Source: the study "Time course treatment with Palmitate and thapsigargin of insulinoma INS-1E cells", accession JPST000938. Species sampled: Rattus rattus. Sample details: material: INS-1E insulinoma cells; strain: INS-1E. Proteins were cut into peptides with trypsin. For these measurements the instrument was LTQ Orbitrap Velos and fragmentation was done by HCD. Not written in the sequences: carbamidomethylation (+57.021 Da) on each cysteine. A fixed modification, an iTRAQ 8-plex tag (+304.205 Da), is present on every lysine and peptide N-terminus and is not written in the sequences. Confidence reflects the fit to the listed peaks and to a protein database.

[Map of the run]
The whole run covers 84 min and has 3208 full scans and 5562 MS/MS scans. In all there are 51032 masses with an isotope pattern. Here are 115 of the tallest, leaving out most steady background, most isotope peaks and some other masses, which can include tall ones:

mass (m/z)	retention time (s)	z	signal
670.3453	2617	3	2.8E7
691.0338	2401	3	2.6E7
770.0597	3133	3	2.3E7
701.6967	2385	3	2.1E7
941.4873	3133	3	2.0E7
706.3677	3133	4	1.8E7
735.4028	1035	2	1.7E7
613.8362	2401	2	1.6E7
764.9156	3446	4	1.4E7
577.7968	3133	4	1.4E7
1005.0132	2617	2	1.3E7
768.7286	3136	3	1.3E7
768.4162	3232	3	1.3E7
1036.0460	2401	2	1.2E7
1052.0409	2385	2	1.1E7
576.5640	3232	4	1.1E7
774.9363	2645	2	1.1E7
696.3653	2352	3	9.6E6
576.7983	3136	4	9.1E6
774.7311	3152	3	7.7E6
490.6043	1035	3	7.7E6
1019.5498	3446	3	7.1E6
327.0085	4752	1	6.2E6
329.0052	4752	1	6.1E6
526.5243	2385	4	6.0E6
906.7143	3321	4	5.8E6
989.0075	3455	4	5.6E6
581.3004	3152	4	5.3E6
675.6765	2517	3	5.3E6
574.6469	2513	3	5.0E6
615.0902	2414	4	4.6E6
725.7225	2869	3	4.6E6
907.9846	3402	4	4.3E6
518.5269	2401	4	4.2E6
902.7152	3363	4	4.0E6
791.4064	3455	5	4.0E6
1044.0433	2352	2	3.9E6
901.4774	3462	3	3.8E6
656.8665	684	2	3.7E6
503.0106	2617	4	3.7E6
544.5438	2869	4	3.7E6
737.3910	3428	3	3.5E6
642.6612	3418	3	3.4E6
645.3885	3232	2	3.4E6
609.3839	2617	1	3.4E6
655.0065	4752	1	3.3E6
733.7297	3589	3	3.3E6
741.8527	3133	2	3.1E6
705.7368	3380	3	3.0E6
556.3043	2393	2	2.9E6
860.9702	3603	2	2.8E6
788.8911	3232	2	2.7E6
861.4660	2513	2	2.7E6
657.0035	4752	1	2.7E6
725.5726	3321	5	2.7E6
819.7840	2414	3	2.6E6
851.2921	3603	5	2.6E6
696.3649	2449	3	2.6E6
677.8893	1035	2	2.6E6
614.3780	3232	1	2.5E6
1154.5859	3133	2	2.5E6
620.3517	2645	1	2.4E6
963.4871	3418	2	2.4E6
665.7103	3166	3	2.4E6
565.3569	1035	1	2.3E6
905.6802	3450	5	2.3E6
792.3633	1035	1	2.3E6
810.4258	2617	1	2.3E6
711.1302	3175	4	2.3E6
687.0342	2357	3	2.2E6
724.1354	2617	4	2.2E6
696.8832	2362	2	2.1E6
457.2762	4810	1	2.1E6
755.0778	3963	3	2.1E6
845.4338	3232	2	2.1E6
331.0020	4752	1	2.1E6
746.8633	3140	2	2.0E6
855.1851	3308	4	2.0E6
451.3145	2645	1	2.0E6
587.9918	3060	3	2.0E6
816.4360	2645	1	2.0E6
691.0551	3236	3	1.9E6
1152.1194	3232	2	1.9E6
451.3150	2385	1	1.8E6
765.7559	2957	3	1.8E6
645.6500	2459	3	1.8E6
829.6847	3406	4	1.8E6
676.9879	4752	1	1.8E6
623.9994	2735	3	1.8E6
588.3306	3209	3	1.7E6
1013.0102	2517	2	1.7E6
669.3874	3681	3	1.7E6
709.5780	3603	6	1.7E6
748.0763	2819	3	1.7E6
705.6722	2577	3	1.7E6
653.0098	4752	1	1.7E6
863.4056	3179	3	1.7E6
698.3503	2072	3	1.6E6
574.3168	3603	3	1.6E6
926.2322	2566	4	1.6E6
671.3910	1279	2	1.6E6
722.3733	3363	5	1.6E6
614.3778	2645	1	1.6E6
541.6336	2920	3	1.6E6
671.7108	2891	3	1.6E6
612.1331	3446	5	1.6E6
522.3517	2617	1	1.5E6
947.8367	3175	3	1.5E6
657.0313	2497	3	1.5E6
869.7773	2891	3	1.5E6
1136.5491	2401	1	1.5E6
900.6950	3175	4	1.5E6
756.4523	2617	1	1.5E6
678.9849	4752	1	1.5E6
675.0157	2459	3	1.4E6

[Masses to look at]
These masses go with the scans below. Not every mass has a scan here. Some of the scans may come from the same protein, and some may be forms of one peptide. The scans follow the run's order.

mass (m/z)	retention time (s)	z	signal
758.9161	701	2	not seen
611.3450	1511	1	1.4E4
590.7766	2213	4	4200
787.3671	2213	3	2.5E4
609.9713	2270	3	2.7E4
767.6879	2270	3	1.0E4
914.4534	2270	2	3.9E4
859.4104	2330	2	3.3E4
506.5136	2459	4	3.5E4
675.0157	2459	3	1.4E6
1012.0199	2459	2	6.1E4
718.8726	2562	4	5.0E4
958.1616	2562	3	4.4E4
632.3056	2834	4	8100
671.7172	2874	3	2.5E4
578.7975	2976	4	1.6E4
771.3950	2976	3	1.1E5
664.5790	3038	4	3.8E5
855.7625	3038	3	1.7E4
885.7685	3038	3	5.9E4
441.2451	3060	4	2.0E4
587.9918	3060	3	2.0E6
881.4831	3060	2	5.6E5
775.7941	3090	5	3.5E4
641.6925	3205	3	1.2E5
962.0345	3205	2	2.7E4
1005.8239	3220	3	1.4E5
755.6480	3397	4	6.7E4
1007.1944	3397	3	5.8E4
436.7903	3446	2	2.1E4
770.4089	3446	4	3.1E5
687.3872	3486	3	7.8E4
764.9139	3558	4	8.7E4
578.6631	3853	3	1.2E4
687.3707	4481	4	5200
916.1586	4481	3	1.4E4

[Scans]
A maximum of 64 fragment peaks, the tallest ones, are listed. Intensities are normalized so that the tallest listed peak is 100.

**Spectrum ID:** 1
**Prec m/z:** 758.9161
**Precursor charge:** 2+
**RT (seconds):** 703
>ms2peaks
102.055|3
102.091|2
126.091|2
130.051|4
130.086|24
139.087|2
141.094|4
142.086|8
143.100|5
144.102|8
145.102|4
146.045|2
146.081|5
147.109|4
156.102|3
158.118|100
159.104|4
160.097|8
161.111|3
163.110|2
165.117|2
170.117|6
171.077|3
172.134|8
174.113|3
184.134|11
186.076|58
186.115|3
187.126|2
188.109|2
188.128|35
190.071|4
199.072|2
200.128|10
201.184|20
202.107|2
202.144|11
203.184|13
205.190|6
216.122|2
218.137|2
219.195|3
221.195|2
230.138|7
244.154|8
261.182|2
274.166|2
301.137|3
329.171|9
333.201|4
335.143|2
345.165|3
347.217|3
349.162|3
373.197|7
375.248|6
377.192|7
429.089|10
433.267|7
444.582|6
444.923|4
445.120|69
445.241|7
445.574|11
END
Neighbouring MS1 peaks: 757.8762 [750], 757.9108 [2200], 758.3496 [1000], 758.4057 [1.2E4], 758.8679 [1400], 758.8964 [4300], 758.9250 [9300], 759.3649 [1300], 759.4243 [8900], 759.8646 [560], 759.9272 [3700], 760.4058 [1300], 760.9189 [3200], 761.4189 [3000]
Ranking: unknown

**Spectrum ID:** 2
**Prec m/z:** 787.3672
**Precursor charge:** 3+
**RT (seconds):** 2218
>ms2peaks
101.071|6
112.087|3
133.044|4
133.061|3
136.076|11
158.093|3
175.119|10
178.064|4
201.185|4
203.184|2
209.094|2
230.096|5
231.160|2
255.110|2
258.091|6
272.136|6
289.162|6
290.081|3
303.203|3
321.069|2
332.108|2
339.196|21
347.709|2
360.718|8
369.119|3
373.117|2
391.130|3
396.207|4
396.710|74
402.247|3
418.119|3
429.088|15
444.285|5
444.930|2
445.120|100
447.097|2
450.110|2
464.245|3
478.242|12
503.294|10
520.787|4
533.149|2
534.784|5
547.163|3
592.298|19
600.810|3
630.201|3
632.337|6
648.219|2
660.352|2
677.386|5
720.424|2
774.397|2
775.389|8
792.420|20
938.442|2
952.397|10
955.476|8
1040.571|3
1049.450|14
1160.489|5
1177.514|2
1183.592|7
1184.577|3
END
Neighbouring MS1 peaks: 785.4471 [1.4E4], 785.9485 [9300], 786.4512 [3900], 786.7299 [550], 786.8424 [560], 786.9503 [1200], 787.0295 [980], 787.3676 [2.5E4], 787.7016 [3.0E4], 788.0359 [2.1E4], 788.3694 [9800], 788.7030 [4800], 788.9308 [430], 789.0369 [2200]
Ranking:
* RTDDYLDQPCCETINR [confident, 99%]
Protein: Rab GDP dissociation inhibitor beta (Gdi2, P50399, Rattus norvegicus)
Fragment annotation: 101.07 -> imm Q, 112.09 -> imm R-NH3, 133.04 -> imm C(cam), 136.08 -> imm Y, 158.09 -> y1-NH3, 175.12 -> y1, 230.10 -> int PC-CO, 231.16 -> b1^2, 258.09 -> int PC, 272.14 -> y2-NH3, 289.16 -> y2, 290.08 -> int CE, 321.07 -> int CC, 332.11 -> int TDD, 339.20 -> b3^2, 373.12 -> int CET-H2O, 391.13 -> int CET, 396.71 -> b4^2, 402.25 -> y3, 418.12 -> int PCC, 450.11 -> int CCE, 478.24 -> b5^2, 503.29 -> y4, 534.78 -> b6^2, 547.16 -> int PCCE, 592.30 -> b7^2, 632.34 -> y5, 648.22 -> int PCCET, 660.35 -> b3-NH3, 677.39 -> b3, 774.40 -> b4-H2O, 775.39 -> b4-NH3, 792.42 -> b4, 938.44 -> b5-NH3, 952.40 -> y7, 955.48 -> b5, 1049.45 -> y8, 1160.49 -> y9-NH3, 1177.51 -> y9, 1183.59 -> b7, 1184.58 -> b7 13C

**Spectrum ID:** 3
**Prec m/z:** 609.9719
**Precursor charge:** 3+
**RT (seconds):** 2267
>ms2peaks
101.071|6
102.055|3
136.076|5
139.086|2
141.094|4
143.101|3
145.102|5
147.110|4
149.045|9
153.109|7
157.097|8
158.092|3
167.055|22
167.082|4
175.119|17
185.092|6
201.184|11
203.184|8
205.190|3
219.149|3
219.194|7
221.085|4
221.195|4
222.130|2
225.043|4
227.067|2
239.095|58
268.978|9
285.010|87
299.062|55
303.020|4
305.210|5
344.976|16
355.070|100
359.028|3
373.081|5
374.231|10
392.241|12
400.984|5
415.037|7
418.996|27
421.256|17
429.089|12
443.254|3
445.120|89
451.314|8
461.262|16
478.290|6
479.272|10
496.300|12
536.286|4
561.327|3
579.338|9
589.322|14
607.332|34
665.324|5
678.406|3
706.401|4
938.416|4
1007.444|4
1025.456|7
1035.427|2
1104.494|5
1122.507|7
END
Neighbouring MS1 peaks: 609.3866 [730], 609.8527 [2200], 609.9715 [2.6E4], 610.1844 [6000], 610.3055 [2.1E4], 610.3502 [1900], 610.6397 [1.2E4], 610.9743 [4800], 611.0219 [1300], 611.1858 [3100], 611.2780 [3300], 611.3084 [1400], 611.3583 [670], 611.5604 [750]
Ranking:
* SSQVPSGSEEDFVR [confident, 99%]
Protein: Interleukin-6 receptor subunit beta (Il6st, P40190, Rattus norvegicus)
Fragment annotation: 101.07 -> imm Q, 102.06 -> imm E, 158.09 -> y1-NH3, 175.12 -> y1, 305.21 -> cleaved tag, 392.24 -> b1, 421.26 -> y3, 461.26 -> b2-H2O, 479.27 -> b2, 536.29 -> y4, 579.34 -> a3, 589.32 -> b3-H2O, 607.33 -> b3, 665.32 -> y5, 678.41 -> a4, 706.40 -> b4, 938.42 -> y8, 1007.44 -> y9-H2O, 1025.46 -> y9, 1104.49 -> y10-H2O, 1122.51 -> y10

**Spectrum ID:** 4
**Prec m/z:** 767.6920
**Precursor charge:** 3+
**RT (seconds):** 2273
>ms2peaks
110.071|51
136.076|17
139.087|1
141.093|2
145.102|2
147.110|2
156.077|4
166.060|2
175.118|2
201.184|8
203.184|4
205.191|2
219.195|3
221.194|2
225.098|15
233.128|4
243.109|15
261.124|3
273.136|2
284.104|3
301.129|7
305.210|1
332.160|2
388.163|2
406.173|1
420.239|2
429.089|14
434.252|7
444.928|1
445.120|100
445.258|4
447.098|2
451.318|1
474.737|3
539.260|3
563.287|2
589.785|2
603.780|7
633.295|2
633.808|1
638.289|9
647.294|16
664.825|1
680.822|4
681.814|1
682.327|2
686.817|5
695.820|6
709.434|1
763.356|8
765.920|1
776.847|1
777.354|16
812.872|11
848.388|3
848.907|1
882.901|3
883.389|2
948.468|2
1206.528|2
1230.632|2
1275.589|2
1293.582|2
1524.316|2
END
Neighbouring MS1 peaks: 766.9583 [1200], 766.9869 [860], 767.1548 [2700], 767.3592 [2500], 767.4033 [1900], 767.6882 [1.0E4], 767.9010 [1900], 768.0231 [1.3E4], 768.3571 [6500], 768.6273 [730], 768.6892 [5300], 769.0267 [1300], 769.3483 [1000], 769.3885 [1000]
Ranking:
* EENRDEESPYAASLYHS [confident, 99%]
Protein: LysM and putative peptidoglycan-binding domain-containing protein 2 (Lysmd2, A0A8J8XSR6, Rattus norvegicus)
Fragment annotation: 110.07 -> imm H, 136.08 -> imm Y, 225.10 -> y2-H2O, 233.13 -> int PY-CO, 243.11 -> y2, 261.12 -> int PY, 273.14 -> int YH-CO, 301.13 -> int YH, 305.21 -> cleaved tag, 332.16 -> int PYA, 388.16 -> y3-H2O, 406.17 -> y3, 434.25 -> b1, 474.74 -> b5^2, 539.26 -> b6^2, 603.78 -> b7^2, 638.29 -> b8-H2O^2, 647.29 -> b8^2, 686.82 -> b9-H2O^2, 695.82 -> b9^2, 777.35 -> b10^2, 812.87 -> b11^2, 848.39 -> b12^2, 882.90 -> b13-H2O^2, 883.39 -> b13-NH3^2, 948.47 -> b5, 1293.58 -> b8

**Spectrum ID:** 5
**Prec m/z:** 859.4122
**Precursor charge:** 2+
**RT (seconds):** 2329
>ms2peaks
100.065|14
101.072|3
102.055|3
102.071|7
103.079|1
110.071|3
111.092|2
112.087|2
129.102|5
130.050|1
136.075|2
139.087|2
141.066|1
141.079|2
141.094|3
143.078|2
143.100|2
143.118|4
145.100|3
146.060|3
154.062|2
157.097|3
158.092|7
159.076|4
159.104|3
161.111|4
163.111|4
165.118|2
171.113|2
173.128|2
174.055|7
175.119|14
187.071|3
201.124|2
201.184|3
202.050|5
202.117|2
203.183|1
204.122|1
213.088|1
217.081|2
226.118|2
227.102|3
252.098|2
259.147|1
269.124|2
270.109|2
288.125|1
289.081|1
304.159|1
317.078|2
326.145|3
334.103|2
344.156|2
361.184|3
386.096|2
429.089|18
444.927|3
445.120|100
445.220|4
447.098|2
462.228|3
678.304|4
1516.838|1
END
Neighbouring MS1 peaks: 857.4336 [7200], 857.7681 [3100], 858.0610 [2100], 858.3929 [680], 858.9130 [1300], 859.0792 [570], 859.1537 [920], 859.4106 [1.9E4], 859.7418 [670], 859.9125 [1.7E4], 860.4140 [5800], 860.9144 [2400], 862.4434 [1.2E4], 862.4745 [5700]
Ranking: no confident match

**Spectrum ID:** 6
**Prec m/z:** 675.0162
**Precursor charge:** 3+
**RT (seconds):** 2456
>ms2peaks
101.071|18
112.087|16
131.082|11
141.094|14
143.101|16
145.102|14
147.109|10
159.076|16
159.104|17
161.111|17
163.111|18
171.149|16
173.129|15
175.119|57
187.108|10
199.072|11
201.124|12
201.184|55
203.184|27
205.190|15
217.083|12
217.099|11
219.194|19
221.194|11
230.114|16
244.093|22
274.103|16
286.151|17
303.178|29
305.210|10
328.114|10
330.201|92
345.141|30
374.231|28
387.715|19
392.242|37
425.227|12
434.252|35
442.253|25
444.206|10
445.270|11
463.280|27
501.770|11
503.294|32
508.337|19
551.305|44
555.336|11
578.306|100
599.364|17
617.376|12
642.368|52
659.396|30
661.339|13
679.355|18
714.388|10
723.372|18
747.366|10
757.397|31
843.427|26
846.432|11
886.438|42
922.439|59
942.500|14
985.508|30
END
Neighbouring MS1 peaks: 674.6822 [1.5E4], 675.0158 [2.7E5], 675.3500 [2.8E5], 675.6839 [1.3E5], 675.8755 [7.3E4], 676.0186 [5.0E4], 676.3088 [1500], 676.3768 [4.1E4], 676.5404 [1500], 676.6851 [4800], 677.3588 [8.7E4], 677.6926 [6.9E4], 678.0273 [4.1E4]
Ranking:
* SADTQDVVEDSLRQR [confident, 99%]
Protein: Thioredoxin-related transmembrane protein 4 (Tmx4, G3V912, Rattus norvegicus)
Fragment annotation: 101.07 -> imm Q, 112.09 -> imm R-NH3, 173.13 -> int SL-CO, 175.12 -> y1, 199.07 -> int DT-H2O, 201.12 -> int SL, 217.08 -> int DT, 230.11 -> int TQ, 244.09 -> int QD, 286.15 -> y2-NH3, 303.18 -> y2, 305.21 -> cleaved tag, 330.20 -> y5^2, 345.14 -> int DTQ, 387.72 -> y6^2, 392.24 -> b1, 442.25 -> y3-NH3, 444.21 -> int TQDV, 445.27 -> b2-H2O, 463.28 -> b2, 501.77 -> y8^2, 551.31 -> y9^2, 555.34 -> y4-NH3, 578.31 -> b3, 642.37 -> y5-NH3, 659.40 -> y5, 679.36 -> b4, 723.37 -> y12^2, 757.40 -> y6-NH3, 886.44 -> y7-NH3, 922.44 -> b6, 985.51 -> y8-NH3

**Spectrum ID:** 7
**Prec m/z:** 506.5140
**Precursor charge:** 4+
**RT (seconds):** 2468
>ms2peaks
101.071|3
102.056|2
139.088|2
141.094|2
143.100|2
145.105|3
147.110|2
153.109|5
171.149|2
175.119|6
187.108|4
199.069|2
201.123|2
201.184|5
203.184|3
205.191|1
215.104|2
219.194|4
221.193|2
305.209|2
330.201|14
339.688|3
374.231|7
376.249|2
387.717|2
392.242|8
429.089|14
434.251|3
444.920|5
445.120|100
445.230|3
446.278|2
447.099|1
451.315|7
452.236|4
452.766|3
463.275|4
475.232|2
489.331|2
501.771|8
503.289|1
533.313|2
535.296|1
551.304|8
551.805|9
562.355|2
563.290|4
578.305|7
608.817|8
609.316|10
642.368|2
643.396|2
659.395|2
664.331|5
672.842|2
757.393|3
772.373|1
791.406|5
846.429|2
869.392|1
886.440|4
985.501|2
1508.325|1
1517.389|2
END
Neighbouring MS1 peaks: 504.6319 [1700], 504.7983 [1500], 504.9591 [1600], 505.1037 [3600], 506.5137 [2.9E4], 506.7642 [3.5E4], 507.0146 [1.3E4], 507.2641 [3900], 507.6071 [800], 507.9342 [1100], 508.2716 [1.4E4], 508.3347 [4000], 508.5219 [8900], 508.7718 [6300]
The same neutral mass as scan 6, at another charge and at about the same time. Recurring here: that scan's b2, b3, y1, y5, y5^2, y6^2, y8^2 and y9^2.
Ranking:
* SADTQDVVEDSLRQR [confident, 99%]
Protein: Thioredoxin-related transmembrane protein 4 (Tmx4, G3V912, Rattus norvegicus)
Fragment annotation: 101.07 -> imm Q, 102.06 -> imm E, 175.12 -> y1, 305.21 -> cleaved tag, 330.20 -> y5^2, 387.72 -> y6^2, 392.24 -> b1, 452.24 -> y7^2, 463.28 -> b2, 501.77 -> y8^2, 551.30 -> y9^2, 551.81 -> y9^2 13C, 578.31 -> b3, 608.82 -> y10^2, 609.32 -> y10^2 13C, 642.37 -> y5-NH3, 659.40 -> y5, 664.33 -> y11-NH3^2, 672.84 -> y11^2, 757.39 -> y6-NH3, 772.37 -> y13-NH3^2, 886.44 -> y7-NH3, 985.50 -> y8-NH3

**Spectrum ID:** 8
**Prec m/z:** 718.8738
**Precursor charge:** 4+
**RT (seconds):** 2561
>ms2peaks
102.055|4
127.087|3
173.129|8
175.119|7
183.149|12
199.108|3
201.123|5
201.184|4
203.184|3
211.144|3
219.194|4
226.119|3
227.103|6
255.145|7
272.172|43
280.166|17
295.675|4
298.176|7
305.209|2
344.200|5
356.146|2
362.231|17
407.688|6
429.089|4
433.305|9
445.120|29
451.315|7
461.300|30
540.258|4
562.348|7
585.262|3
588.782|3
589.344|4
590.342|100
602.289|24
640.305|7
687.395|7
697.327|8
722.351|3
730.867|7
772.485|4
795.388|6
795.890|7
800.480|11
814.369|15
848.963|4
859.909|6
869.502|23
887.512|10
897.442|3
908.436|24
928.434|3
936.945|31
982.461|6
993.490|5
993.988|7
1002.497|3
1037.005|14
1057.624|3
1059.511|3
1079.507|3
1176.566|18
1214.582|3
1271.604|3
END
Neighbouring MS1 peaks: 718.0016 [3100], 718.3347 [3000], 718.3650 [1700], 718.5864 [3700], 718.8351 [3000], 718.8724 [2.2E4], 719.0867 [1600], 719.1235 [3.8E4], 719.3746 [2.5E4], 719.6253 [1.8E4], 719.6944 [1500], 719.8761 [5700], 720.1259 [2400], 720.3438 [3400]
Ranking:
* GVEPISLGPEEQRPPPAPDNSEPR [confident, 99%]
Protein: Histone-lysine N-methyltransferase 2D (Kmt2d, A0A0G2JVD6, Rattus norvegicus)
Fragment annotation: 102.06 -> imm E, 173.13 -> int IS-CO, 175.12 -> y1, 183.15 -> int PI-CO, 199.11 -> int EP-CO, 201.12 -> int IS, 211.14 -> int PI, 227.10 -> int EP, 255.15 -> y2-NH3, 272.17 -> y2, 280.17 -> int PIS-H2O, 298.18 -> int PIS, 305.21 -> cleaved tag, 356.15 -> int PEE, 362.23 -> b1, 407.69 -> y7^2, 433.31 -> a2, 461.30 -> b2, 540.26 -> y10^2, 562.35 -> a3, 585.26 -> y5-NH3, 588.78 -> y11^2, 590.34 -> b3, 602.29 -> y5, 640.31 -> int PEEQR, 687.40 -> b4, 722.35 -> y13-NH3^2, 730.87 -> y13^2, 772.49 -> a5, 795.39 -> y14^2, 795.89 -> y14^2 13C, 800.48 -> b5, 814.37 -> y7, 848.96 -> b13^2, 859.91 -> y15^2, 869.50 -> b6-H2O, 887.51 -> b6, 908.44 -> y16^2, 928.43 -> y17-NH3^2, 936.95 -> y17^2, 982.46 -> y9, 993.49 -> y18^2, 993.99 -> y18^2 13C, 1037.01 -> y19^2, 1057.62 -> b8, 1079.51 -> y10, 1176.57 -> y11

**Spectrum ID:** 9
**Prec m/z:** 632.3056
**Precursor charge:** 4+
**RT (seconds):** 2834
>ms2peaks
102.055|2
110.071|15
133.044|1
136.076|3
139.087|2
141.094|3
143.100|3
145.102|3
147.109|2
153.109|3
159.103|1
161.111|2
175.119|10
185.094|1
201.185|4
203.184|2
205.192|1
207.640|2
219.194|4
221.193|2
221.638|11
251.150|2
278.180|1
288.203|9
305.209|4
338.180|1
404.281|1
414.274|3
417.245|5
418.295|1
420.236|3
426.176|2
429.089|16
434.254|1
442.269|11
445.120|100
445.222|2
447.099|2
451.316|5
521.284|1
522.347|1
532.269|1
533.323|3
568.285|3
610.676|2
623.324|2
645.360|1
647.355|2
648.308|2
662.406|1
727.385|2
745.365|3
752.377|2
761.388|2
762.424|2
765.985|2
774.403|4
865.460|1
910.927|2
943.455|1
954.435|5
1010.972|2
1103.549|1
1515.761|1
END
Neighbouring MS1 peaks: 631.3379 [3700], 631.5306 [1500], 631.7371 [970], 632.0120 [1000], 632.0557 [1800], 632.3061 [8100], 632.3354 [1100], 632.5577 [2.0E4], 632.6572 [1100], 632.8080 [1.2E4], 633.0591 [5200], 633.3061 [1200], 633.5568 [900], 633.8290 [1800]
Ranking:
* HLSSEDM[Oxidation]FRDVDELDEIR [confident, 99%]
Protein: WW domain binding protein 5 (Predicted), isoform CRA_a (Tceal9, A0A8I5ZNB4, Rattus norvegicus)
Fragment annotation: 102.06 -> imm E, 110.07 -> imm H, 175.12 -> y1, 221.64 -> b1^2, 278.18 -> b2^2, 288.20 -> y2, 305.21 -> cleaved tag, 414.27 -> a1, 417.25 -> y3, 442.27 -> b1, 445.22 -> y7^2, 532.27 -> y4, 645.36 -> y5, 774.40 -> y6, 1103.55 -> y9

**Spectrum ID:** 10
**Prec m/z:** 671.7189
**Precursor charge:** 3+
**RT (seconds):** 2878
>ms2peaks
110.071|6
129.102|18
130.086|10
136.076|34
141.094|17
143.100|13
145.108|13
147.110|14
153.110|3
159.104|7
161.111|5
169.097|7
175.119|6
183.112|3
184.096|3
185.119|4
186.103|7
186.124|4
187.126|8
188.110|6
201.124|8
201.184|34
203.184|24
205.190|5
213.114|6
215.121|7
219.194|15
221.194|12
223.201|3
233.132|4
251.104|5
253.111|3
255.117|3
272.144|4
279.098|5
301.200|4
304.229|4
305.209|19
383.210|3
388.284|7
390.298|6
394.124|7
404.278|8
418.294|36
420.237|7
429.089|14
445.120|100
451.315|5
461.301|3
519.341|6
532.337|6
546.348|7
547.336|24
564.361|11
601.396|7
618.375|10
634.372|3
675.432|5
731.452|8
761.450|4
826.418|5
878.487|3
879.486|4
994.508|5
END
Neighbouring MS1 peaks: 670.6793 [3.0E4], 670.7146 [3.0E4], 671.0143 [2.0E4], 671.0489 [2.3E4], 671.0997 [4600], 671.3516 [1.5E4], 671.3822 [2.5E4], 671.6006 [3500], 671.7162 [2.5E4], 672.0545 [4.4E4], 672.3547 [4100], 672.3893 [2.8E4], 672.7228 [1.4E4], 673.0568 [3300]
Ranking: not identified

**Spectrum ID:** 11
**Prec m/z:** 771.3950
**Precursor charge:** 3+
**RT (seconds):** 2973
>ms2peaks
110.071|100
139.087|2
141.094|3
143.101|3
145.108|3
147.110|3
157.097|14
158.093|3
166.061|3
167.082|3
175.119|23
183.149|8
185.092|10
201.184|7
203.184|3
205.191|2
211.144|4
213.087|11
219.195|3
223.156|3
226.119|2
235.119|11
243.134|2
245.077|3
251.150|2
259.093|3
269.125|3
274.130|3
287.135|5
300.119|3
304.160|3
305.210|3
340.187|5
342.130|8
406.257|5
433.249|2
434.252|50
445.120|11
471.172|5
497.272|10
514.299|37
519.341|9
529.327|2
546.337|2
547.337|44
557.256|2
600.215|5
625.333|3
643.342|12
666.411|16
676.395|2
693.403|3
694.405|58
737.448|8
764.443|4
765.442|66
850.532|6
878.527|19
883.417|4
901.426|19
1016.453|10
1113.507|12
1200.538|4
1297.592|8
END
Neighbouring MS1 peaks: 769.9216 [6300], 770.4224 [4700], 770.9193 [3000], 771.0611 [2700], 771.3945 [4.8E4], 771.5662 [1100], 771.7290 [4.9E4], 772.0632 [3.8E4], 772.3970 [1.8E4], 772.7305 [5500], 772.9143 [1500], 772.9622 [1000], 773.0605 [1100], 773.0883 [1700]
Ranking:
* ELFALHPSPDEEEPIER [confident, 99%]
Protein: Dedicator of cytokinesis 7 (Dock7, A0A8I6ACL2, Rattus norvegicus)
Fragment annotation: 110.07 -> imm H, 157.10 -> int PS-CO, 158.09 -> y1-NH3, 167.08 -> int PS-H2O, 175.12 -> y1, 183.15 -> int PI-CO, 185.09 -> int PS, 211.14 -> int PI, 213.09 -> int PD, 223.16 -> int LH-CO, 235.12 -> int HP, 243.13 -> int IE, 245.08 -> int DE, 251.15 -> int LH, 259.09 -> int EE, 287.14 -> y2-NH3, 300.12 -> int SPD, 304.16 -> y2, 305.21 -> cleaved tag, 340.19 -> int EPI, 342.13 -> int PDE, 406.26 -> a1, 434.25 -> b1, 471.17 -> int PDEE, 497.27 -> y4-NH3, 514.30 -> y4, 519.34 -> a2, 529.33 -> b2-H2O, 547.34 -> b2, 557.26 -> y9^2, 600.22 -> int PDEEE, 625.33 -> y5-H2O, 643.34 -> y5, 666.41 -> a3, 676.40 -> b3-H2O, 694.41 -> b3, 737.45 -> a4, 765.44 -> b4, 850.53 -> a5, 878.53 -> b5, 883.42 -> y15^2, 901.43 -> y7, 1016.45 -> y8, 1113.51 -> y9, 1200.54 -> y10, 1297.59 -> y11

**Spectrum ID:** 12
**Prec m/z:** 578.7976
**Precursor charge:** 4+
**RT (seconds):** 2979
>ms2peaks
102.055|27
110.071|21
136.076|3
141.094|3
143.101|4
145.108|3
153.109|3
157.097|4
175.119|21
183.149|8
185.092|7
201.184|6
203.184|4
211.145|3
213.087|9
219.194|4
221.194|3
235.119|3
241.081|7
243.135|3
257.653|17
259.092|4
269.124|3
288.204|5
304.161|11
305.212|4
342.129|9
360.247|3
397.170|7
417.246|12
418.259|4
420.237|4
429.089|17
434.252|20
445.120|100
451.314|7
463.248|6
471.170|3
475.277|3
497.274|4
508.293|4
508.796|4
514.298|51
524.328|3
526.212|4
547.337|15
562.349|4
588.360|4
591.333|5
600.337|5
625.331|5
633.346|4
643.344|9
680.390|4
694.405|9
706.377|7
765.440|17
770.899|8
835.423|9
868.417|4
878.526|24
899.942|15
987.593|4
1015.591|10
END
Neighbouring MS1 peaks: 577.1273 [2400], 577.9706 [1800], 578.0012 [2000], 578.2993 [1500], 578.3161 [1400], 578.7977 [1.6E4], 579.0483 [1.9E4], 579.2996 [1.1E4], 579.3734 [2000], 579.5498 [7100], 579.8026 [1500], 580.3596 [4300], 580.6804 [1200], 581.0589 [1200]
Same neutral mass as scan 11, at another charge and at about the same time. The peaks in common include scan 11's b2, b3, b4, b5, y1, y2, y4 and y5.
Ranking:
* ELFALHPSPDEEEPIER [confident, 99%]
Protein: Dedicator of cytokinesis 7 (Dock7, A0A8I6ACL2, Rattus norvegicus)
Fragment annotation: 102.06 -> imm E, 110.07 -> imm H, 157.10 -> int PS-CO, 175.12 -> y1, 183.15 -> int PI-CO, 185.09 -> int PS, 211.15 -> int PI, 213.09 -> int PD, 235.12 -> int HP, 241.08 -> int EE-H2O, 243.14 -> int IE, 257.65 -> y4^2, 259.09 -> int EE, 304.16 -> y2, 305.21 -> cleaved tag, 342.13 -> int PDE, 397.17 -> int PSPD, 417.25 -> y3, 434.25 -> b1, 471.17 -> int PDEE, 497.27 -> y4-NH3, 508.29 -> b6^2, 508.80 -> b6^2 13C, 514.30 -> y4, 526.21 -> int PSPDE, 547.34 -> b2, 591.33 -> b8-H2O^2, 600.34 -> b8^2, 625.33 -> y5-H2O, 643.34 -> y5, 694.41 -> b3, 706.38 -> b10^2, 765.44 -> b4, 770.90 -> b11^2, 835.42 -> b12^2, 878.53 -> b5, 899.94 -> b13^2, 987.59 -> a6, 1015.59 -> b6

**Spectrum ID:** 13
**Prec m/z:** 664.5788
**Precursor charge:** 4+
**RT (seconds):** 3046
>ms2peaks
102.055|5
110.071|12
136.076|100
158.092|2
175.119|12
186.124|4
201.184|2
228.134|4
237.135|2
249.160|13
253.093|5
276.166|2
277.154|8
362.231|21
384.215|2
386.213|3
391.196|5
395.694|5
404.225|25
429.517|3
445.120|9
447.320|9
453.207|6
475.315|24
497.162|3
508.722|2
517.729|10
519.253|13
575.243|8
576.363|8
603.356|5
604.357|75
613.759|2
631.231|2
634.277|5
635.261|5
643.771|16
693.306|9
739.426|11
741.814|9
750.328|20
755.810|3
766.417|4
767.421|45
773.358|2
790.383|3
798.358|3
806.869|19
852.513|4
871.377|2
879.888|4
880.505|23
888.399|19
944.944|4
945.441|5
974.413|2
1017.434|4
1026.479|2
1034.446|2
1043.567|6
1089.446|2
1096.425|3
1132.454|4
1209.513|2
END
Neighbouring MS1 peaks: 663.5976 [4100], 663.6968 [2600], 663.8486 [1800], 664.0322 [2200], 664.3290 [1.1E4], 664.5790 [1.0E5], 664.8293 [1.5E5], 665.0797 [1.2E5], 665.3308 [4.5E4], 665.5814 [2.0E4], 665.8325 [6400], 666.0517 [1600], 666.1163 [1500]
Ranking:
* GLEYLYLNVHDEDRDDQTR [confident, 99%]
Protein: Cytoplasmic dynein 1 light intermediate chain 1 (Dync1li1, Q9QXU8, Rattus norvegicus)
Fragment annotation: 102.06 -> imm E, 110.07 -> imm H, 136.08 -> imm Y, 158.09 -> y1-NH3, 175.12 -> y1, 228.13 -> int LN, 237.14 -> int VH, 249.16 -> int YL-CO, 253.09 -> int HD, 276.17 -> y2, 277.15 -> int YL, 362.23 -> b1, 386.21 -> y3-H2O, 391.20 -> int YLN, 395.69 -> y6^2, 404.23 -> y3, 429.52 -> y10^3, 447.32 -> a2, 453.21 -> y7^2, 475.32 -> b2, 497.16 -> int HDED, 508.72 -> y8-H2O^2, 517.73 -> y8^2, 519.25 -> y4, 575.24 -> y9^2, 576.36 -> a3, 604.36 -> b3, 634.28 -> y5, 635.26 -> y10-NH3^2, 643.77 -> y10^2, 693.31 -> y11^2, 739.43 -> a4, 741.81 -> y12-NH3^2, 750.33 -> y12^2, 767.42 -> b4, 773.36 -> y6-NH3, 790.38 -> y6, 798.36 -> y13-NH3^2, 806.87 -> y13^2, 852.51 -> a5, 879.89 -> y14-NH3^2, 880.51 -> b5, 888.40 -> y14^2, 944.94 -> y15^2, 945.44 -> y15^2 13C, 1026.48 -> y16^2, 1034.45 -> y8, 1043.57 -> b6, 1132.45 -> y9-NH3

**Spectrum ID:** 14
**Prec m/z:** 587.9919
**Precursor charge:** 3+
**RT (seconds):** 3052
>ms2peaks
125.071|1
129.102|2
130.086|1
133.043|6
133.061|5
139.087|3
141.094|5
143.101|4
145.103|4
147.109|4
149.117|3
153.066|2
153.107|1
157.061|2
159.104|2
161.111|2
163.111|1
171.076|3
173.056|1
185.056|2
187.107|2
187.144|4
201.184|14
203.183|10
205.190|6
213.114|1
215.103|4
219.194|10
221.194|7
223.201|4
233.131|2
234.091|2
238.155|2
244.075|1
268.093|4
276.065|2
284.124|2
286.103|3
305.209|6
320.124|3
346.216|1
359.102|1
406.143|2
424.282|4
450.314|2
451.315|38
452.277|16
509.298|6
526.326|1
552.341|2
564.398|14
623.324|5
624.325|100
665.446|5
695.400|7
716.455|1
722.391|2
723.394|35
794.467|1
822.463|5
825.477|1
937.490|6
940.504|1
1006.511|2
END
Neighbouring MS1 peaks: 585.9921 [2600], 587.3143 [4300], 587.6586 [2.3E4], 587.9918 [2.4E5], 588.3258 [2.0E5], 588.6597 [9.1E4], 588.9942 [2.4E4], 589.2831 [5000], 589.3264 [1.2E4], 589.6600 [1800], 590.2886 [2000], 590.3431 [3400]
Ranking:
* FGDVVDCTLK [confident, 99%]
Protein: Heterogeneous nuclear ribonucleoprotein D0 (Hnrnpd, Q9JJ54, Rattus norvegicus)
Fragment annotation: 133.04 -> imm C(cam), 173.06 -> int GD, 187.11 -> int DV-CO, 215.10 -> int DV, 276.07 -> int DC, 305.21 -> cleaved tag, 424.28 -> a1, 451.32 -> y1, 452.28 -> b1, 509.30 -> b2, 564.40 -> y2, 624.33 -> b3, 665.45 -> y3, 695.40 -> a4, 723.39 -> b4, 794.47 -> a5, 822.46 -> b5, 825.48 -> y4, 937.49 -> b6, 940.50 -> y5

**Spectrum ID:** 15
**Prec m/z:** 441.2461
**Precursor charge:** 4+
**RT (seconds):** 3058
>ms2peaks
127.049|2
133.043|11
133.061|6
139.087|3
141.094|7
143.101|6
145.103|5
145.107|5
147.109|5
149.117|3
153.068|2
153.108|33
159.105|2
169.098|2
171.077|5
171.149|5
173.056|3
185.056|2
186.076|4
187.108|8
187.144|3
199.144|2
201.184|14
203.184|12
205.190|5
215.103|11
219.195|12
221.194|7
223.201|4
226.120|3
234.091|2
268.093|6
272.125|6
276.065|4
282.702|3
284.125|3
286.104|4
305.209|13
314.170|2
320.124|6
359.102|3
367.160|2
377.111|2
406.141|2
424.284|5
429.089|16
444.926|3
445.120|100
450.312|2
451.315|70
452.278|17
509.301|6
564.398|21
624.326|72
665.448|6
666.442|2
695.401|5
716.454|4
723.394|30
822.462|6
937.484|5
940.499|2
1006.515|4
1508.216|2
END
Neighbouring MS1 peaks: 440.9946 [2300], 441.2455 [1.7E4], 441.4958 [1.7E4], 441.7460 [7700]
The same neutral mass as scan 14, at another charge and at about the same time. The peaks in common include that scan's b3, b4, b5, b6, y1, y2, y3 and y5.
Ranking:
* FGDVVDCTLK [confident, 99%]
Protein: Heterogeneous nuclear ribonucleoprotein D0 (Hnrnpd, Q9JJ54, Rattus norvegicus)
Fragment annotation: 133.04 -> imm C(cam), 272.13 -> int GDV, 282.70 -> y2^2, 305.21 -> cleaved tag, 314.17 -> y8^4, 359.10 -> int DCT-H2O, 377.11 -> int DCT, 424.28 -> a1, 451.32 -> y1, 452.28 -> b1, 509.30 -> b2, 564.40 -> y2, 624.33 -> b3, 665.45 -> y3, 666.44 -> y3 13C, 695.40 -> a4, 723.39 -> b4, 822.46 -> b5, 937.48 -> b6, 940.50 -> y5

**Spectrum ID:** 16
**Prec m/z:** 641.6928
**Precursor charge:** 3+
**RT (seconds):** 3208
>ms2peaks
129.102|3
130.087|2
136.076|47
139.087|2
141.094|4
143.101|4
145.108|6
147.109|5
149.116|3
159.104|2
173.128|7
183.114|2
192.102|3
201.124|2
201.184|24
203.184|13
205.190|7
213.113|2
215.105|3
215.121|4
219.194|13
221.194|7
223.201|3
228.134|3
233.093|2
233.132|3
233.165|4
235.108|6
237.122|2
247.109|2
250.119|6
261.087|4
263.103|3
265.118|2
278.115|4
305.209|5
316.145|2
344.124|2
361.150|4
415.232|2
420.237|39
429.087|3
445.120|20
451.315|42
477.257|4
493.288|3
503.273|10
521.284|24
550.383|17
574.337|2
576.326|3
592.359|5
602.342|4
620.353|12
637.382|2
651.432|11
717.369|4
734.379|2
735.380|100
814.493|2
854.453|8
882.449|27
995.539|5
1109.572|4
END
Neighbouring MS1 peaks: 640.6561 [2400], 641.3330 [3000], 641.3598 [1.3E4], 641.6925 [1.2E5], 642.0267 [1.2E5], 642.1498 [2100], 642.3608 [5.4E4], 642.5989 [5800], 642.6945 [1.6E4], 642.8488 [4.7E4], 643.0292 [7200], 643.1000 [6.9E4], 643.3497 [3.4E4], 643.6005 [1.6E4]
Ranking:
* DTVDFLNYTVK [confident, 99%]
Protein: Epidermal growth factor receptor kinase substrate 8 (Eps8, F1M3L7, Rattus norvegicus)
Fragment annotation: 136.08 -> imm Y, 173.13 -> int TV-CO, 183.11 -> int TV-H2O, 201.12 -> int TV, 215.11 -> int VD, 228.13 -> int LN, 235.11 -> int DF-CO, 237.12 -> int YT-CO, 247.11 -> int YT-H2O, 250.12 -> int NY-CO, 263.10 -> int DF, 265.12 -> int YT, 278.12 -> int NY, 305.21 -> cleaved tag, 316.15 -> int TVD, 420.24 -> b1, 451.32 -> y1, 493.29 -> a2, 503.27 -> b2-H2O, 521.28 -> b2, 550.38 -> y2, 592.36 -> a3, 602.34 -> b3-H2O, 620.35 -> b3, 651.43 -> y3, 717.37 -> b4-H2O, 735.38 -> b4, 814.49 -> y4, 854.45 -> a5, 882.45 -> b5, 995.54 -> b6, 1109.57 -> b7

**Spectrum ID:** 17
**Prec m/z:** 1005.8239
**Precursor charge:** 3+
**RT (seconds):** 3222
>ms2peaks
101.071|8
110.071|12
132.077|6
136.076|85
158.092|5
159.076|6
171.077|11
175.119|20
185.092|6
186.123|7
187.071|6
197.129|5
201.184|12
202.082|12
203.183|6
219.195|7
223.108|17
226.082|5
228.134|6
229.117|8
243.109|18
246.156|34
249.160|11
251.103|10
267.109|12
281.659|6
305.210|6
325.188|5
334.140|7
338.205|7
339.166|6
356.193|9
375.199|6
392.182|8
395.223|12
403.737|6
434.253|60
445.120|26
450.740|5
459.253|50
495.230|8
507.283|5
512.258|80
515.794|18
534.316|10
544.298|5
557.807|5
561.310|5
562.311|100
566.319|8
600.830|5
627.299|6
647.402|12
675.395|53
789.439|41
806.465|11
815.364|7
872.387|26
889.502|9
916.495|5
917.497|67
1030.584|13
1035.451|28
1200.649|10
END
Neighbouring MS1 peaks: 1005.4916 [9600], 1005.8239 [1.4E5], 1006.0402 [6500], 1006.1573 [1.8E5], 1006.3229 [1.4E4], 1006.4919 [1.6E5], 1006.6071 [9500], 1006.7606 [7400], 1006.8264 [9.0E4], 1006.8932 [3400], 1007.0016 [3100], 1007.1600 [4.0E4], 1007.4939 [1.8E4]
Ranking:
* EQINQLTSYIDASNVYGSTDHEAR [confident, 99%]
Protein: Peroxidasin (Pxdn, A0A0G2JWB6, Rattus norvegicus)
Fragment annotation: 101.07 -> imm Q, 110.07 -> imm H, 136.08 -> imm Y, 158.09 -> y1-NH3, 159.08 -> int AS, 175.12 -> y1, 187.07 -> int DA, 202.08 -> int SN, 223.11 -> int SY-CO, 228.13 -> int IN, 229.12 -> int ID, 243.11 -> int NQ, 246.16 -> y2, 251.10 -> int SY, 267.11 -> int HE, 305.21 -> cleaved tag, 356.19 -> int QIN, 375.20 -> y3, 392.18 -> int YID, 434.25 -> b1, 495.23 -> y4-NH3, 512.26 -> y4, 534.32 -> a2, 544.30 -> b2-H2O, 562.31 -> b2, 647.40 -> a3, 675.40 -> b3, 789.44 -> b4, 815.36 -> y7, 872.39 -> y8, 889.50 -> a5, 917.50 -> b5, 1030.58 -> b6, 1035.45 -> y9, 1200.65 -> b8-H2O

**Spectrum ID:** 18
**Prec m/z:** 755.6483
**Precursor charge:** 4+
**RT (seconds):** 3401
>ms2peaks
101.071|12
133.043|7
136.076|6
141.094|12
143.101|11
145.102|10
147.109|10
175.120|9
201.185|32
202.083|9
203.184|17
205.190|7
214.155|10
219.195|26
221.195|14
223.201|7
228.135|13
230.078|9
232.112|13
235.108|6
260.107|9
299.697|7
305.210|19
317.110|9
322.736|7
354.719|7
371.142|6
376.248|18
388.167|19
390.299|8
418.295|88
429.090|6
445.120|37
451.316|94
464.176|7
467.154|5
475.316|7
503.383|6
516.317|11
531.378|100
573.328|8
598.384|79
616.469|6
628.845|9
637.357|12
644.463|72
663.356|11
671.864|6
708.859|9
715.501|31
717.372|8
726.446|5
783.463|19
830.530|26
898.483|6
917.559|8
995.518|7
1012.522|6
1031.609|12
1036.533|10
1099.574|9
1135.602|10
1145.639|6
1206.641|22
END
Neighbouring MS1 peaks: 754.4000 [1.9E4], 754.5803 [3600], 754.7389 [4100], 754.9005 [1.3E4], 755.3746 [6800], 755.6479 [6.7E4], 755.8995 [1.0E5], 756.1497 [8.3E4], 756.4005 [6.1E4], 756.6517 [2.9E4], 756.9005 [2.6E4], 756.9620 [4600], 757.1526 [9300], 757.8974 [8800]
Ranking:
* ILIADSNNQCVQIFSNDGQFK [confident, 99%]
Protein: Tripartite motif-containing protein 2 (Trim2, D3ZQG6, Rattus norvegicus)
Fragment annotation: 101.07 -> imm Q, 133.04 -> imm C(cam), 202.08 -> int SN, 228.14 -> int VQ, 230.08 -> int ND, 232.11 -> int CV-CO, 235.11 -> int FS, 260.11 -> int CV, 299.70 -> y2^2, 305.21 -> cleaved tag, 317.11 -> int DSN, 388.17 -> int QCV, 390.30 -> a1, 418.30 -> b1, 451.32 -> y1, 464.18 -> int FSND, 503.38 -> a2, 531.38 -> b2, 598.38 -> y2, 616.47 -> a3, 644.46 -> b3, 715.50 -> b4, 726.45 -> y3, 783.46 -> y4, 830.53 -> b5, 898.48 -> y5, 917.56 -> b6, 995.52 -> y6-NH3, 1012.52 -> y6, 1031.61 -> b7, 1099.57 -> y7, 1145.64 -> b8

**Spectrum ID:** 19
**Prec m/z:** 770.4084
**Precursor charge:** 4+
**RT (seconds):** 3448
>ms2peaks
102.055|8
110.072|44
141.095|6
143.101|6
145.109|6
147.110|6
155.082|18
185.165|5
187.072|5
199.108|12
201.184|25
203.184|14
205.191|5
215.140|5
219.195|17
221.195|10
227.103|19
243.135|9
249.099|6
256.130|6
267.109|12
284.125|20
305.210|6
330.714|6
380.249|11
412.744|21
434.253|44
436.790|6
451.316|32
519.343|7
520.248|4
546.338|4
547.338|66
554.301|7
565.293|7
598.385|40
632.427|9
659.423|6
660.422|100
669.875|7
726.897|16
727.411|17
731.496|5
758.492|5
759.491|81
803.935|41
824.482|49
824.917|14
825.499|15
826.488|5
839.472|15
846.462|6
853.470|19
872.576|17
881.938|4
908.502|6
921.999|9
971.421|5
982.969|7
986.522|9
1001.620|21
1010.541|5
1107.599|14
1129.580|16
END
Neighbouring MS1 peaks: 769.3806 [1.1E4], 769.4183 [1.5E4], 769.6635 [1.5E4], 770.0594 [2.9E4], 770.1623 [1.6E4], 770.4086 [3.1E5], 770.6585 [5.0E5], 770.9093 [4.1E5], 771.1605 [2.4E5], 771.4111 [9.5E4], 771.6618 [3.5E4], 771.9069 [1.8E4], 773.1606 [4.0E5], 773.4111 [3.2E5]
Ranking: none found

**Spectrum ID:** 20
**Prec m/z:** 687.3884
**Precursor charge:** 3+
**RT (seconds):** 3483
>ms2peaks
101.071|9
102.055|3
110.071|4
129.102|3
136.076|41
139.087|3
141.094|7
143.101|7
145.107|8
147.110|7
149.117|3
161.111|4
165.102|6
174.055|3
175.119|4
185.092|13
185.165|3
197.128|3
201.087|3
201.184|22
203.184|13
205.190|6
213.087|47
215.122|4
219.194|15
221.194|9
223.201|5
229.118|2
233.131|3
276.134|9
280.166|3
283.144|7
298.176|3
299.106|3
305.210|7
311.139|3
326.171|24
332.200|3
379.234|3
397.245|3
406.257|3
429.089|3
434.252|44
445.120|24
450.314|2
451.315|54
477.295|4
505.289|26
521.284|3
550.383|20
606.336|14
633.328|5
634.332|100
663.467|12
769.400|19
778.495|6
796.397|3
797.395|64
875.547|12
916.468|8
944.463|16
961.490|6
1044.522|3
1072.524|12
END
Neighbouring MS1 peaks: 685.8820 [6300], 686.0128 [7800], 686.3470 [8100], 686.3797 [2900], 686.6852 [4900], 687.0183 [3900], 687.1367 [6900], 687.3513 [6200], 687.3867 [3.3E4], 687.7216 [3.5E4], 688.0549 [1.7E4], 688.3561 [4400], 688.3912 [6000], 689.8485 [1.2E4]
Ranking:
* EAEYFQLPDLVK [confident, 99%]
Protein: Potassium channel tetramerization domain containing 16 (Kctd16, A0ABK0M5I7, Rattus norvegicus)
Fragment annotation: 101.07 -> imm Q, 102.06 -> imm E, 136.08 -> imm Y, 185.09 -> int PD-CO, 201.09 -> int AE, 213.09 -> int PD, 229.12 -> int DL, 276.13 -> int FQ, 283.14 -> int YF-CO, 305.21 -> cleaved tag, 311.14 -> int YF, 326.17 -> int LPD, 406.26 -> a1, 434.25 -> b1, 451.32 -> y1, 477.30 -> a2, 505.29 -> b2, 550.38 -> y2, 606.34 -> a3, 634.33 -> b3, 663.47 -> y3, 769.40 -> a4, 778.50 -> y4, 797.40 -> b4, 875.55 -> y5, 916.47 -> a5, 944.46 -> b5, 1044.52 -> a6, 1072.52 -> b6

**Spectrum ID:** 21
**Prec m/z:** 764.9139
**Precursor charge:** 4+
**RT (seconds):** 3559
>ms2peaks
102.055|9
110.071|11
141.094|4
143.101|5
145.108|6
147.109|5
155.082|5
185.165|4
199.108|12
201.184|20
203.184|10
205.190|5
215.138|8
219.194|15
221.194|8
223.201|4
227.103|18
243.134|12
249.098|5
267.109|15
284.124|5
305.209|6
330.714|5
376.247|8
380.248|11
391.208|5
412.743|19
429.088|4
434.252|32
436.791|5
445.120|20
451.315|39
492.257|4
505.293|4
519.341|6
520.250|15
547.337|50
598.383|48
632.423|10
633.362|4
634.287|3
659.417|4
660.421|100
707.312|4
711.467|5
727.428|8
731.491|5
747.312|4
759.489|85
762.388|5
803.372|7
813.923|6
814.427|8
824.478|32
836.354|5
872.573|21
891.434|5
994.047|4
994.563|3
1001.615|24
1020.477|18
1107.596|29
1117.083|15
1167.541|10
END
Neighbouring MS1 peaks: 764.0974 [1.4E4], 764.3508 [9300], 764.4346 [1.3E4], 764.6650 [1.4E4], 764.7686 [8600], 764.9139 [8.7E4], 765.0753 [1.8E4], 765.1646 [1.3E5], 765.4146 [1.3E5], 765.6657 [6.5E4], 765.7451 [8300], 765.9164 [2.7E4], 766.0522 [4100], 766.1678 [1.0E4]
Ranking:
* ELLVIELSDNPGVHEPGEPEFK [confident, 99%]
Protein: Carboxypeptidase E (Cpe, P15087, Rattus norvegicus)
Fragment annotation: 102.06 -> imm E, 110.07 -> imm H, 155.08 -> int PG, 199.11 -> int EP-CO, 215.14 -> int IE-CO, 227.10 -> int EP, 243.13 -> int IE, 249.10 -> int HE-H2O, 267.11 -> int HE, 284.12 -> int EPG, 305.21 -> cleaved tag, 391.21 -> int PGVH, 412.74 -> y4^2, 434.25 -> b1, 451.32 -> y1, 519.34 -> a2, 520.25 -> int PGVHE, 547.34 -> b2, 598.38 -> y2, 632.42 -> a3, 660.42 -> b3, 727.43 -> y3, 731.49 -> a4, 759.49 -> b4, 813.92 -> y12^2, 814.43 -> y12^2 13C, 824.48 -> y4, 872.57 -> b5, 1001.62 -> b6, 1107.60 -> y7, 1117.08 -> b18^2

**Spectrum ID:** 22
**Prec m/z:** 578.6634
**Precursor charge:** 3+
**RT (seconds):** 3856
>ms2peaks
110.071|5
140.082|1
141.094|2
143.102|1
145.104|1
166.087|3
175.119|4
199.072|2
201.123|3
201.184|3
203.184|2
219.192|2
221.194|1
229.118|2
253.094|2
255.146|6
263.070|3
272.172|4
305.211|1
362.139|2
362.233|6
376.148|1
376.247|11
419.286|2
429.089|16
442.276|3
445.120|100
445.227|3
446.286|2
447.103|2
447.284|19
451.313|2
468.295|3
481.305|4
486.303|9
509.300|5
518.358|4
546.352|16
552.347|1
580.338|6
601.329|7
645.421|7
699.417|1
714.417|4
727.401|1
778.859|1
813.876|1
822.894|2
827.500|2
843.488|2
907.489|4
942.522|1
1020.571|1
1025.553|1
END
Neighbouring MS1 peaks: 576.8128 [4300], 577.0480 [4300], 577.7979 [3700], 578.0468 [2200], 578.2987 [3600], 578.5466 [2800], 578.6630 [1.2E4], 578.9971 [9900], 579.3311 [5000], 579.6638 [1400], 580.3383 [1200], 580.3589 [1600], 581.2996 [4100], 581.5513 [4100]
Ranking:
* AAVVM[Oxidation]DLIDLTPR [confident, 99%]
Protein: Histone-lysine N-methyltransferase, H3 lysine-36 specific (Nsd1, A0A8I6AMN8, Rattus norvegicus)
Fragment annotation: 175.12 -> y1, 255.15 -> y2-NH3, 272.17 -> y2, 305.21 -> cleaved tag, 362.14 -> int VM[Oxidation]D, 376.15 -> int M[Oxidation]DL, 376.25 -> b1, 419.29 -> a2, 447.28 -> b2, 468.30 -> y4-H2O, 486.30 -> y4, 518.36 -> a3, 546.35 -> b3, 601.33 -> y5, 645.42 -> b4, 714.42 -> y6, 827.50 -> y7, 843.49 -> b6-CH4SO, 907.49 -> b6, 942.52 -> y8, 1020.57 -> b7, 1025.55 -> y9-CH4SO

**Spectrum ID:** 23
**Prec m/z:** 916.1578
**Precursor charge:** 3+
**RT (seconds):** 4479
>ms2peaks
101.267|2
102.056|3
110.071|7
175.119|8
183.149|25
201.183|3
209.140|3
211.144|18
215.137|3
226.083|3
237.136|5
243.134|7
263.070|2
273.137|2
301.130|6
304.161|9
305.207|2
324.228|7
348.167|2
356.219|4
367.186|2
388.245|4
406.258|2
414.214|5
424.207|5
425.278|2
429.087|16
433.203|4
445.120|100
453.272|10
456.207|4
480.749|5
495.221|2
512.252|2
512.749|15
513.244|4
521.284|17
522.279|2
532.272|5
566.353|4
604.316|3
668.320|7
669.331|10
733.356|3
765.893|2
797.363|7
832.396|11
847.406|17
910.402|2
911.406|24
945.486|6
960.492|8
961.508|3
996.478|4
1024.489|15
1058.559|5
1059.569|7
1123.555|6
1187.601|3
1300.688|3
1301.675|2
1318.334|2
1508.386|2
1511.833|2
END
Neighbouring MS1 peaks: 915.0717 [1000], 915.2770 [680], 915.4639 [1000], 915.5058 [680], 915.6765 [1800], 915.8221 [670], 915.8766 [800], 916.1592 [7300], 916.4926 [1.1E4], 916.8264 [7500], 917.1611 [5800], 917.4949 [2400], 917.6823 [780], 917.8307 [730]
Ranking:
* TDM[Oxidation]ENLVLPILEILYHVEER [confident, 99%]
Protein: Dymeclin (Dym, B4F766, Rattus norvegicus)
Fragment annotation: 102.06 -> imm E, 110.07 -> imm H, 175.12 -> y1, 304.16 -> y2, 305.21 -> cleaved tag, 324.23 -> int LPI, 356.22 -> int ILE, 406.26 -> b1, 414.21 -> int LYH, 433.20 -> y3, 453.27 -> int PILE, 495.22 -> int HVEE, 521.28 -> b2, 522.28 -> b2 13C, 532.27 -> y4, 566.35 -> int PILEI, 604.32 -> b3-CH4SO, 668.32 -> b3, 669.33 -> y5, 733.36 -> b4-CH4SO, 797.36 -> b4, 832.40 -> y6, 847.41 -> b5-CH4SO, 911.41 -> b5, 945.49 -> y7, 960.49 -> b6-CH4SO, 961.51 -> b6-CH4SO 13C, 1024.49 -> b6, 1058.56 -> y8, 1059.57 -> b7-CH4SO, 1123.56 -> b7, 1187.60 -> y9, 1300.69 -> y10, 1301.68 -> y10 13C

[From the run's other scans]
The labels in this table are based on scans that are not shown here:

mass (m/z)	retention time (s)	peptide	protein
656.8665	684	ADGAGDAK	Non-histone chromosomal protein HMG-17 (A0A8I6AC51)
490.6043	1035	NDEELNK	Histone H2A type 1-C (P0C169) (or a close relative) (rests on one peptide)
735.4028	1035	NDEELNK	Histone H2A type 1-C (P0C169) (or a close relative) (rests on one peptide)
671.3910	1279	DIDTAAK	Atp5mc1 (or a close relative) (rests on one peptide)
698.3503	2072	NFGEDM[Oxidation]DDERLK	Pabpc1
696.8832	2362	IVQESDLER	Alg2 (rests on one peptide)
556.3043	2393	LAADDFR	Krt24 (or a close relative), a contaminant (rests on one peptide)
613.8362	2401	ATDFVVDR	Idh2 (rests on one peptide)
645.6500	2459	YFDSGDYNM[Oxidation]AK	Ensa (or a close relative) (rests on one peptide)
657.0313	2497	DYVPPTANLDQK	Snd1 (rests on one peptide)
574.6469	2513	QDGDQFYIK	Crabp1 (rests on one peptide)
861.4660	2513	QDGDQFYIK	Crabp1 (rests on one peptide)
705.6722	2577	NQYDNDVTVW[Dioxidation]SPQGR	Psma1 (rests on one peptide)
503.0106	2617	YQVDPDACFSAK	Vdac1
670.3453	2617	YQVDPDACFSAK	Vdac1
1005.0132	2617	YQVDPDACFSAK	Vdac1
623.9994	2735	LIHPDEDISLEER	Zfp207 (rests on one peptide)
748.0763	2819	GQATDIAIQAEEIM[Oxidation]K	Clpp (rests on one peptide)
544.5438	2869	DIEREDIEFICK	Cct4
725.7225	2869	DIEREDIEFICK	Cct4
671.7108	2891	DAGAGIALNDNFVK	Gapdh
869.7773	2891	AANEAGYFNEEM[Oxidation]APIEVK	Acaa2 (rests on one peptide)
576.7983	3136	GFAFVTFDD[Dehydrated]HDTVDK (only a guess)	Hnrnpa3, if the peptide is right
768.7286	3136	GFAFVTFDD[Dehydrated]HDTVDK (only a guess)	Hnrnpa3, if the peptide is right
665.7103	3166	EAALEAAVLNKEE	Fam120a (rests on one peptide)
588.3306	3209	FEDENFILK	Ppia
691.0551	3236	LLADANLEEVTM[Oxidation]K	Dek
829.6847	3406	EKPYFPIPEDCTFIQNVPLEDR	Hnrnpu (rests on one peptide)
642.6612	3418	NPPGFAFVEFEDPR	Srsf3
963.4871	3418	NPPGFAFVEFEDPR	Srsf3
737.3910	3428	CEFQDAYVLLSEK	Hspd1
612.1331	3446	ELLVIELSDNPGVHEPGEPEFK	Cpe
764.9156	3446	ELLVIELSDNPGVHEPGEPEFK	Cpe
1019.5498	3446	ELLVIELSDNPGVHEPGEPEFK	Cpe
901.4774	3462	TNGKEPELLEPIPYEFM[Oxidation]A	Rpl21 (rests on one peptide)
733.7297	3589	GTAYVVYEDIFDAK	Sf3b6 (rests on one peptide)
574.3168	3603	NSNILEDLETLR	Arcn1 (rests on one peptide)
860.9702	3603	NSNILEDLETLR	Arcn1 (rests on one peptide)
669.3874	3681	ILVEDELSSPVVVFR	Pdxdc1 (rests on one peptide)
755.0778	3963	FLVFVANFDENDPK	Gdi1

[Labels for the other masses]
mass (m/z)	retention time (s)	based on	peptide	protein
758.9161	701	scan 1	unlabelled	-
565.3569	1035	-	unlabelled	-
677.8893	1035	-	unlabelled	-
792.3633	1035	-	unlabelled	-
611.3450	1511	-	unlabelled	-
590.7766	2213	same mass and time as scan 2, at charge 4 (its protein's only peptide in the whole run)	RTDDYLDQPCCETINR	Gdi2 (rests on one peptide)
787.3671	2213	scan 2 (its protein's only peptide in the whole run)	RTDDYLDQPCCETINR	Gdi2 (rests on one peptide)
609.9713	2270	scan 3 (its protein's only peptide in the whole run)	SSQVPSGSEEDFVR	Il6st (rests on one peptide)
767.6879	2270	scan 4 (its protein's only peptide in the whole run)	EENRDEESPYAASLYHS	Lysmd2 (rests on one peptide)
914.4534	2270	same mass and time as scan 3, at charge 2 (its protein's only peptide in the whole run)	SSQVPSGSEEDFVR	Il6st (rests on one peptide)
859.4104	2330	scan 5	unlabelled	-
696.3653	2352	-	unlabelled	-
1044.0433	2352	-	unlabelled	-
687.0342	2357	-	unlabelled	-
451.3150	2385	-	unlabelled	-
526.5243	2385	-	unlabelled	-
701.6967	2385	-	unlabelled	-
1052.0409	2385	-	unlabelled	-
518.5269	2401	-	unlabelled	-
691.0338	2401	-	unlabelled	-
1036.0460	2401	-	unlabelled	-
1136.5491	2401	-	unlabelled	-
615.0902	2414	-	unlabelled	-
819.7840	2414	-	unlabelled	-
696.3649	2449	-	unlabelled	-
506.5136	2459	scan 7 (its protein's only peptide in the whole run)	SADTQDVVEDSLRQR	Tmx4 (rests on one peptide)
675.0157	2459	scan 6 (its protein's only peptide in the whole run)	SADTQDVVEDSLRQR	Tmx4 (rests on one peptide)
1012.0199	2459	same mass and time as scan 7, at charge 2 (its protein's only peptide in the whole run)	SADTQDVVEDSLRQR	Tmx4 (rests on one peptide)
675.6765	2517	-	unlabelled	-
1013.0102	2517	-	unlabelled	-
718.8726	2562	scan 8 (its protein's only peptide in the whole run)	GVEPISLGPEEQRPPPAPDNSEPR	Kmt2d (rests on one peptide)
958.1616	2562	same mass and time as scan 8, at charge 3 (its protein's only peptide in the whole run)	GVEPISLGPEEQRPPPAPDNSEPR	Kmt2d (rests on one peptide)
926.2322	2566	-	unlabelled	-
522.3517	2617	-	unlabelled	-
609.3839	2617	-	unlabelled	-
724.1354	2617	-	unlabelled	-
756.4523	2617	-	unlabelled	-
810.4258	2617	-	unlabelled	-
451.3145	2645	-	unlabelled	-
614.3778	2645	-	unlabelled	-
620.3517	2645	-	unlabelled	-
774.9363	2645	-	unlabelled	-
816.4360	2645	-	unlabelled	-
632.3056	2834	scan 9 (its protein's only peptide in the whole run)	HLSSEDM[Oxidation]FRDVDELDEIR	Tceal9 (rests on one peptide)
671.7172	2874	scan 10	unlabelled	-
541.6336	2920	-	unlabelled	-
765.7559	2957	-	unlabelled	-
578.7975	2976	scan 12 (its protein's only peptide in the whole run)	ELFALHPSPDEEEPIER	Dock7 (rests on one peptide)
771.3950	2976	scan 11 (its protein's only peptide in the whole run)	ELFALHPSPDEEEPIER	Dock7 (rests on one peptide)
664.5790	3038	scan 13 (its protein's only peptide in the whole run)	GLEYLYLNVHDEDRDDQTR	Dync1li1 (rests on one peptide)
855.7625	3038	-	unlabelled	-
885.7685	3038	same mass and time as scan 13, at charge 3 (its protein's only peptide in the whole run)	GLEYLYLNVHDEDRDDQTR	Dync1li1 (rests on one peptide)
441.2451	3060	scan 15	FGDVVDCTLK	Hnrnpd
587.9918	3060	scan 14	FGDVVDCTLK	Hnrnpd
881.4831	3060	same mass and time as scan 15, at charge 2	FGDVVDCTLK	Hnrnpd
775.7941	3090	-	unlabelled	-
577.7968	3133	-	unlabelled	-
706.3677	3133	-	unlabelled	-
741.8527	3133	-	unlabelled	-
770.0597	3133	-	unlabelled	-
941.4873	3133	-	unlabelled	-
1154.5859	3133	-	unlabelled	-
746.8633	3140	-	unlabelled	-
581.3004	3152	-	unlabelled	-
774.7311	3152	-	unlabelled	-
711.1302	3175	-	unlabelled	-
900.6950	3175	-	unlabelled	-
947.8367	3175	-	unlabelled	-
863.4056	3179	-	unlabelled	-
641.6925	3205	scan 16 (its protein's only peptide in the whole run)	DTVDFLNYTVK	Eps8 (rests on one peptide)
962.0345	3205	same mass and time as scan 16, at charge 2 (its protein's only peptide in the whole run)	DTVDFLNYTVK	Eps8 (rests on one peptide)
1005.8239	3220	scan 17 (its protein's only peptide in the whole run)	EQINQLTSYIDASNVYGSTDHEAR	Pxdn (rests on one peptide)
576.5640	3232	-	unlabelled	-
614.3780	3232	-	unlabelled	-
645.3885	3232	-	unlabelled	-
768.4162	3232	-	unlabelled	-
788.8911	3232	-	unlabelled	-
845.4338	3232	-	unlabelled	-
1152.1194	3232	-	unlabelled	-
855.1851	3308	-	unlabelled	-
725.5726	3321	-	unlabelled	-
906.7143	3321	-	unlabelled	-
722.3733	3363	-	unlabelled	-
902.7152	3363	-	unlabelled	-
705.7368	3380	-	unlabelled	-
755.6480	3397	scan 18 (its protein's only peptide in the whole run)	ILIADSNNQCVQIFSNDGQFK	Trim2 (rests on one peptide)
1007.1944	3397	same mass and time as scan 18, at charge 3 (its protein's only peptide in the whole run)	ILIADSNNQCVQIFSNDGQFK	Trim2 (rests on one peptide)
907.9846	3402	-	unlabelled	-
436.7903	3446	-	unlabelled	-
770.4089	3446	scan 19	unlabelled	-
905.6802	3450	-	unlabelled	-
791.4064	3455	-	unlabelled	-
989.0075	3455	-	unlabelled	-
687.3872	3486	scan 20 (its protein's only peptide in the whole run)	EAEYFQLPDLVK	Kctd16 (rests on one peptide)
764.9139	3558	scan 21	ELLVIELSDNPGVHEPGEPEFK	Cpe
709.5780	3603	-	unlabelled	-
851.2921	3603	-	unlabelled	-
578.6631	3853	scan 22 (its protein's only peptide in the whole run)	AAVVM[Oxidation]DLIDLTPR	Nsd1 (rests on one peptide)
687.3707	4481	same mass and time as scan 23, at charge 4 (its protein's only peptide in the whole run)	TDM[Oxidation]ENLVLPILEILYHVEER	Dym (rests on one peptide)
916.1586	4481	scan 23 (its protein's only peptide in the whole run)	TDM[Oxidation]ENLVLPILEILYHVEER	Dym (rests on one peptide)
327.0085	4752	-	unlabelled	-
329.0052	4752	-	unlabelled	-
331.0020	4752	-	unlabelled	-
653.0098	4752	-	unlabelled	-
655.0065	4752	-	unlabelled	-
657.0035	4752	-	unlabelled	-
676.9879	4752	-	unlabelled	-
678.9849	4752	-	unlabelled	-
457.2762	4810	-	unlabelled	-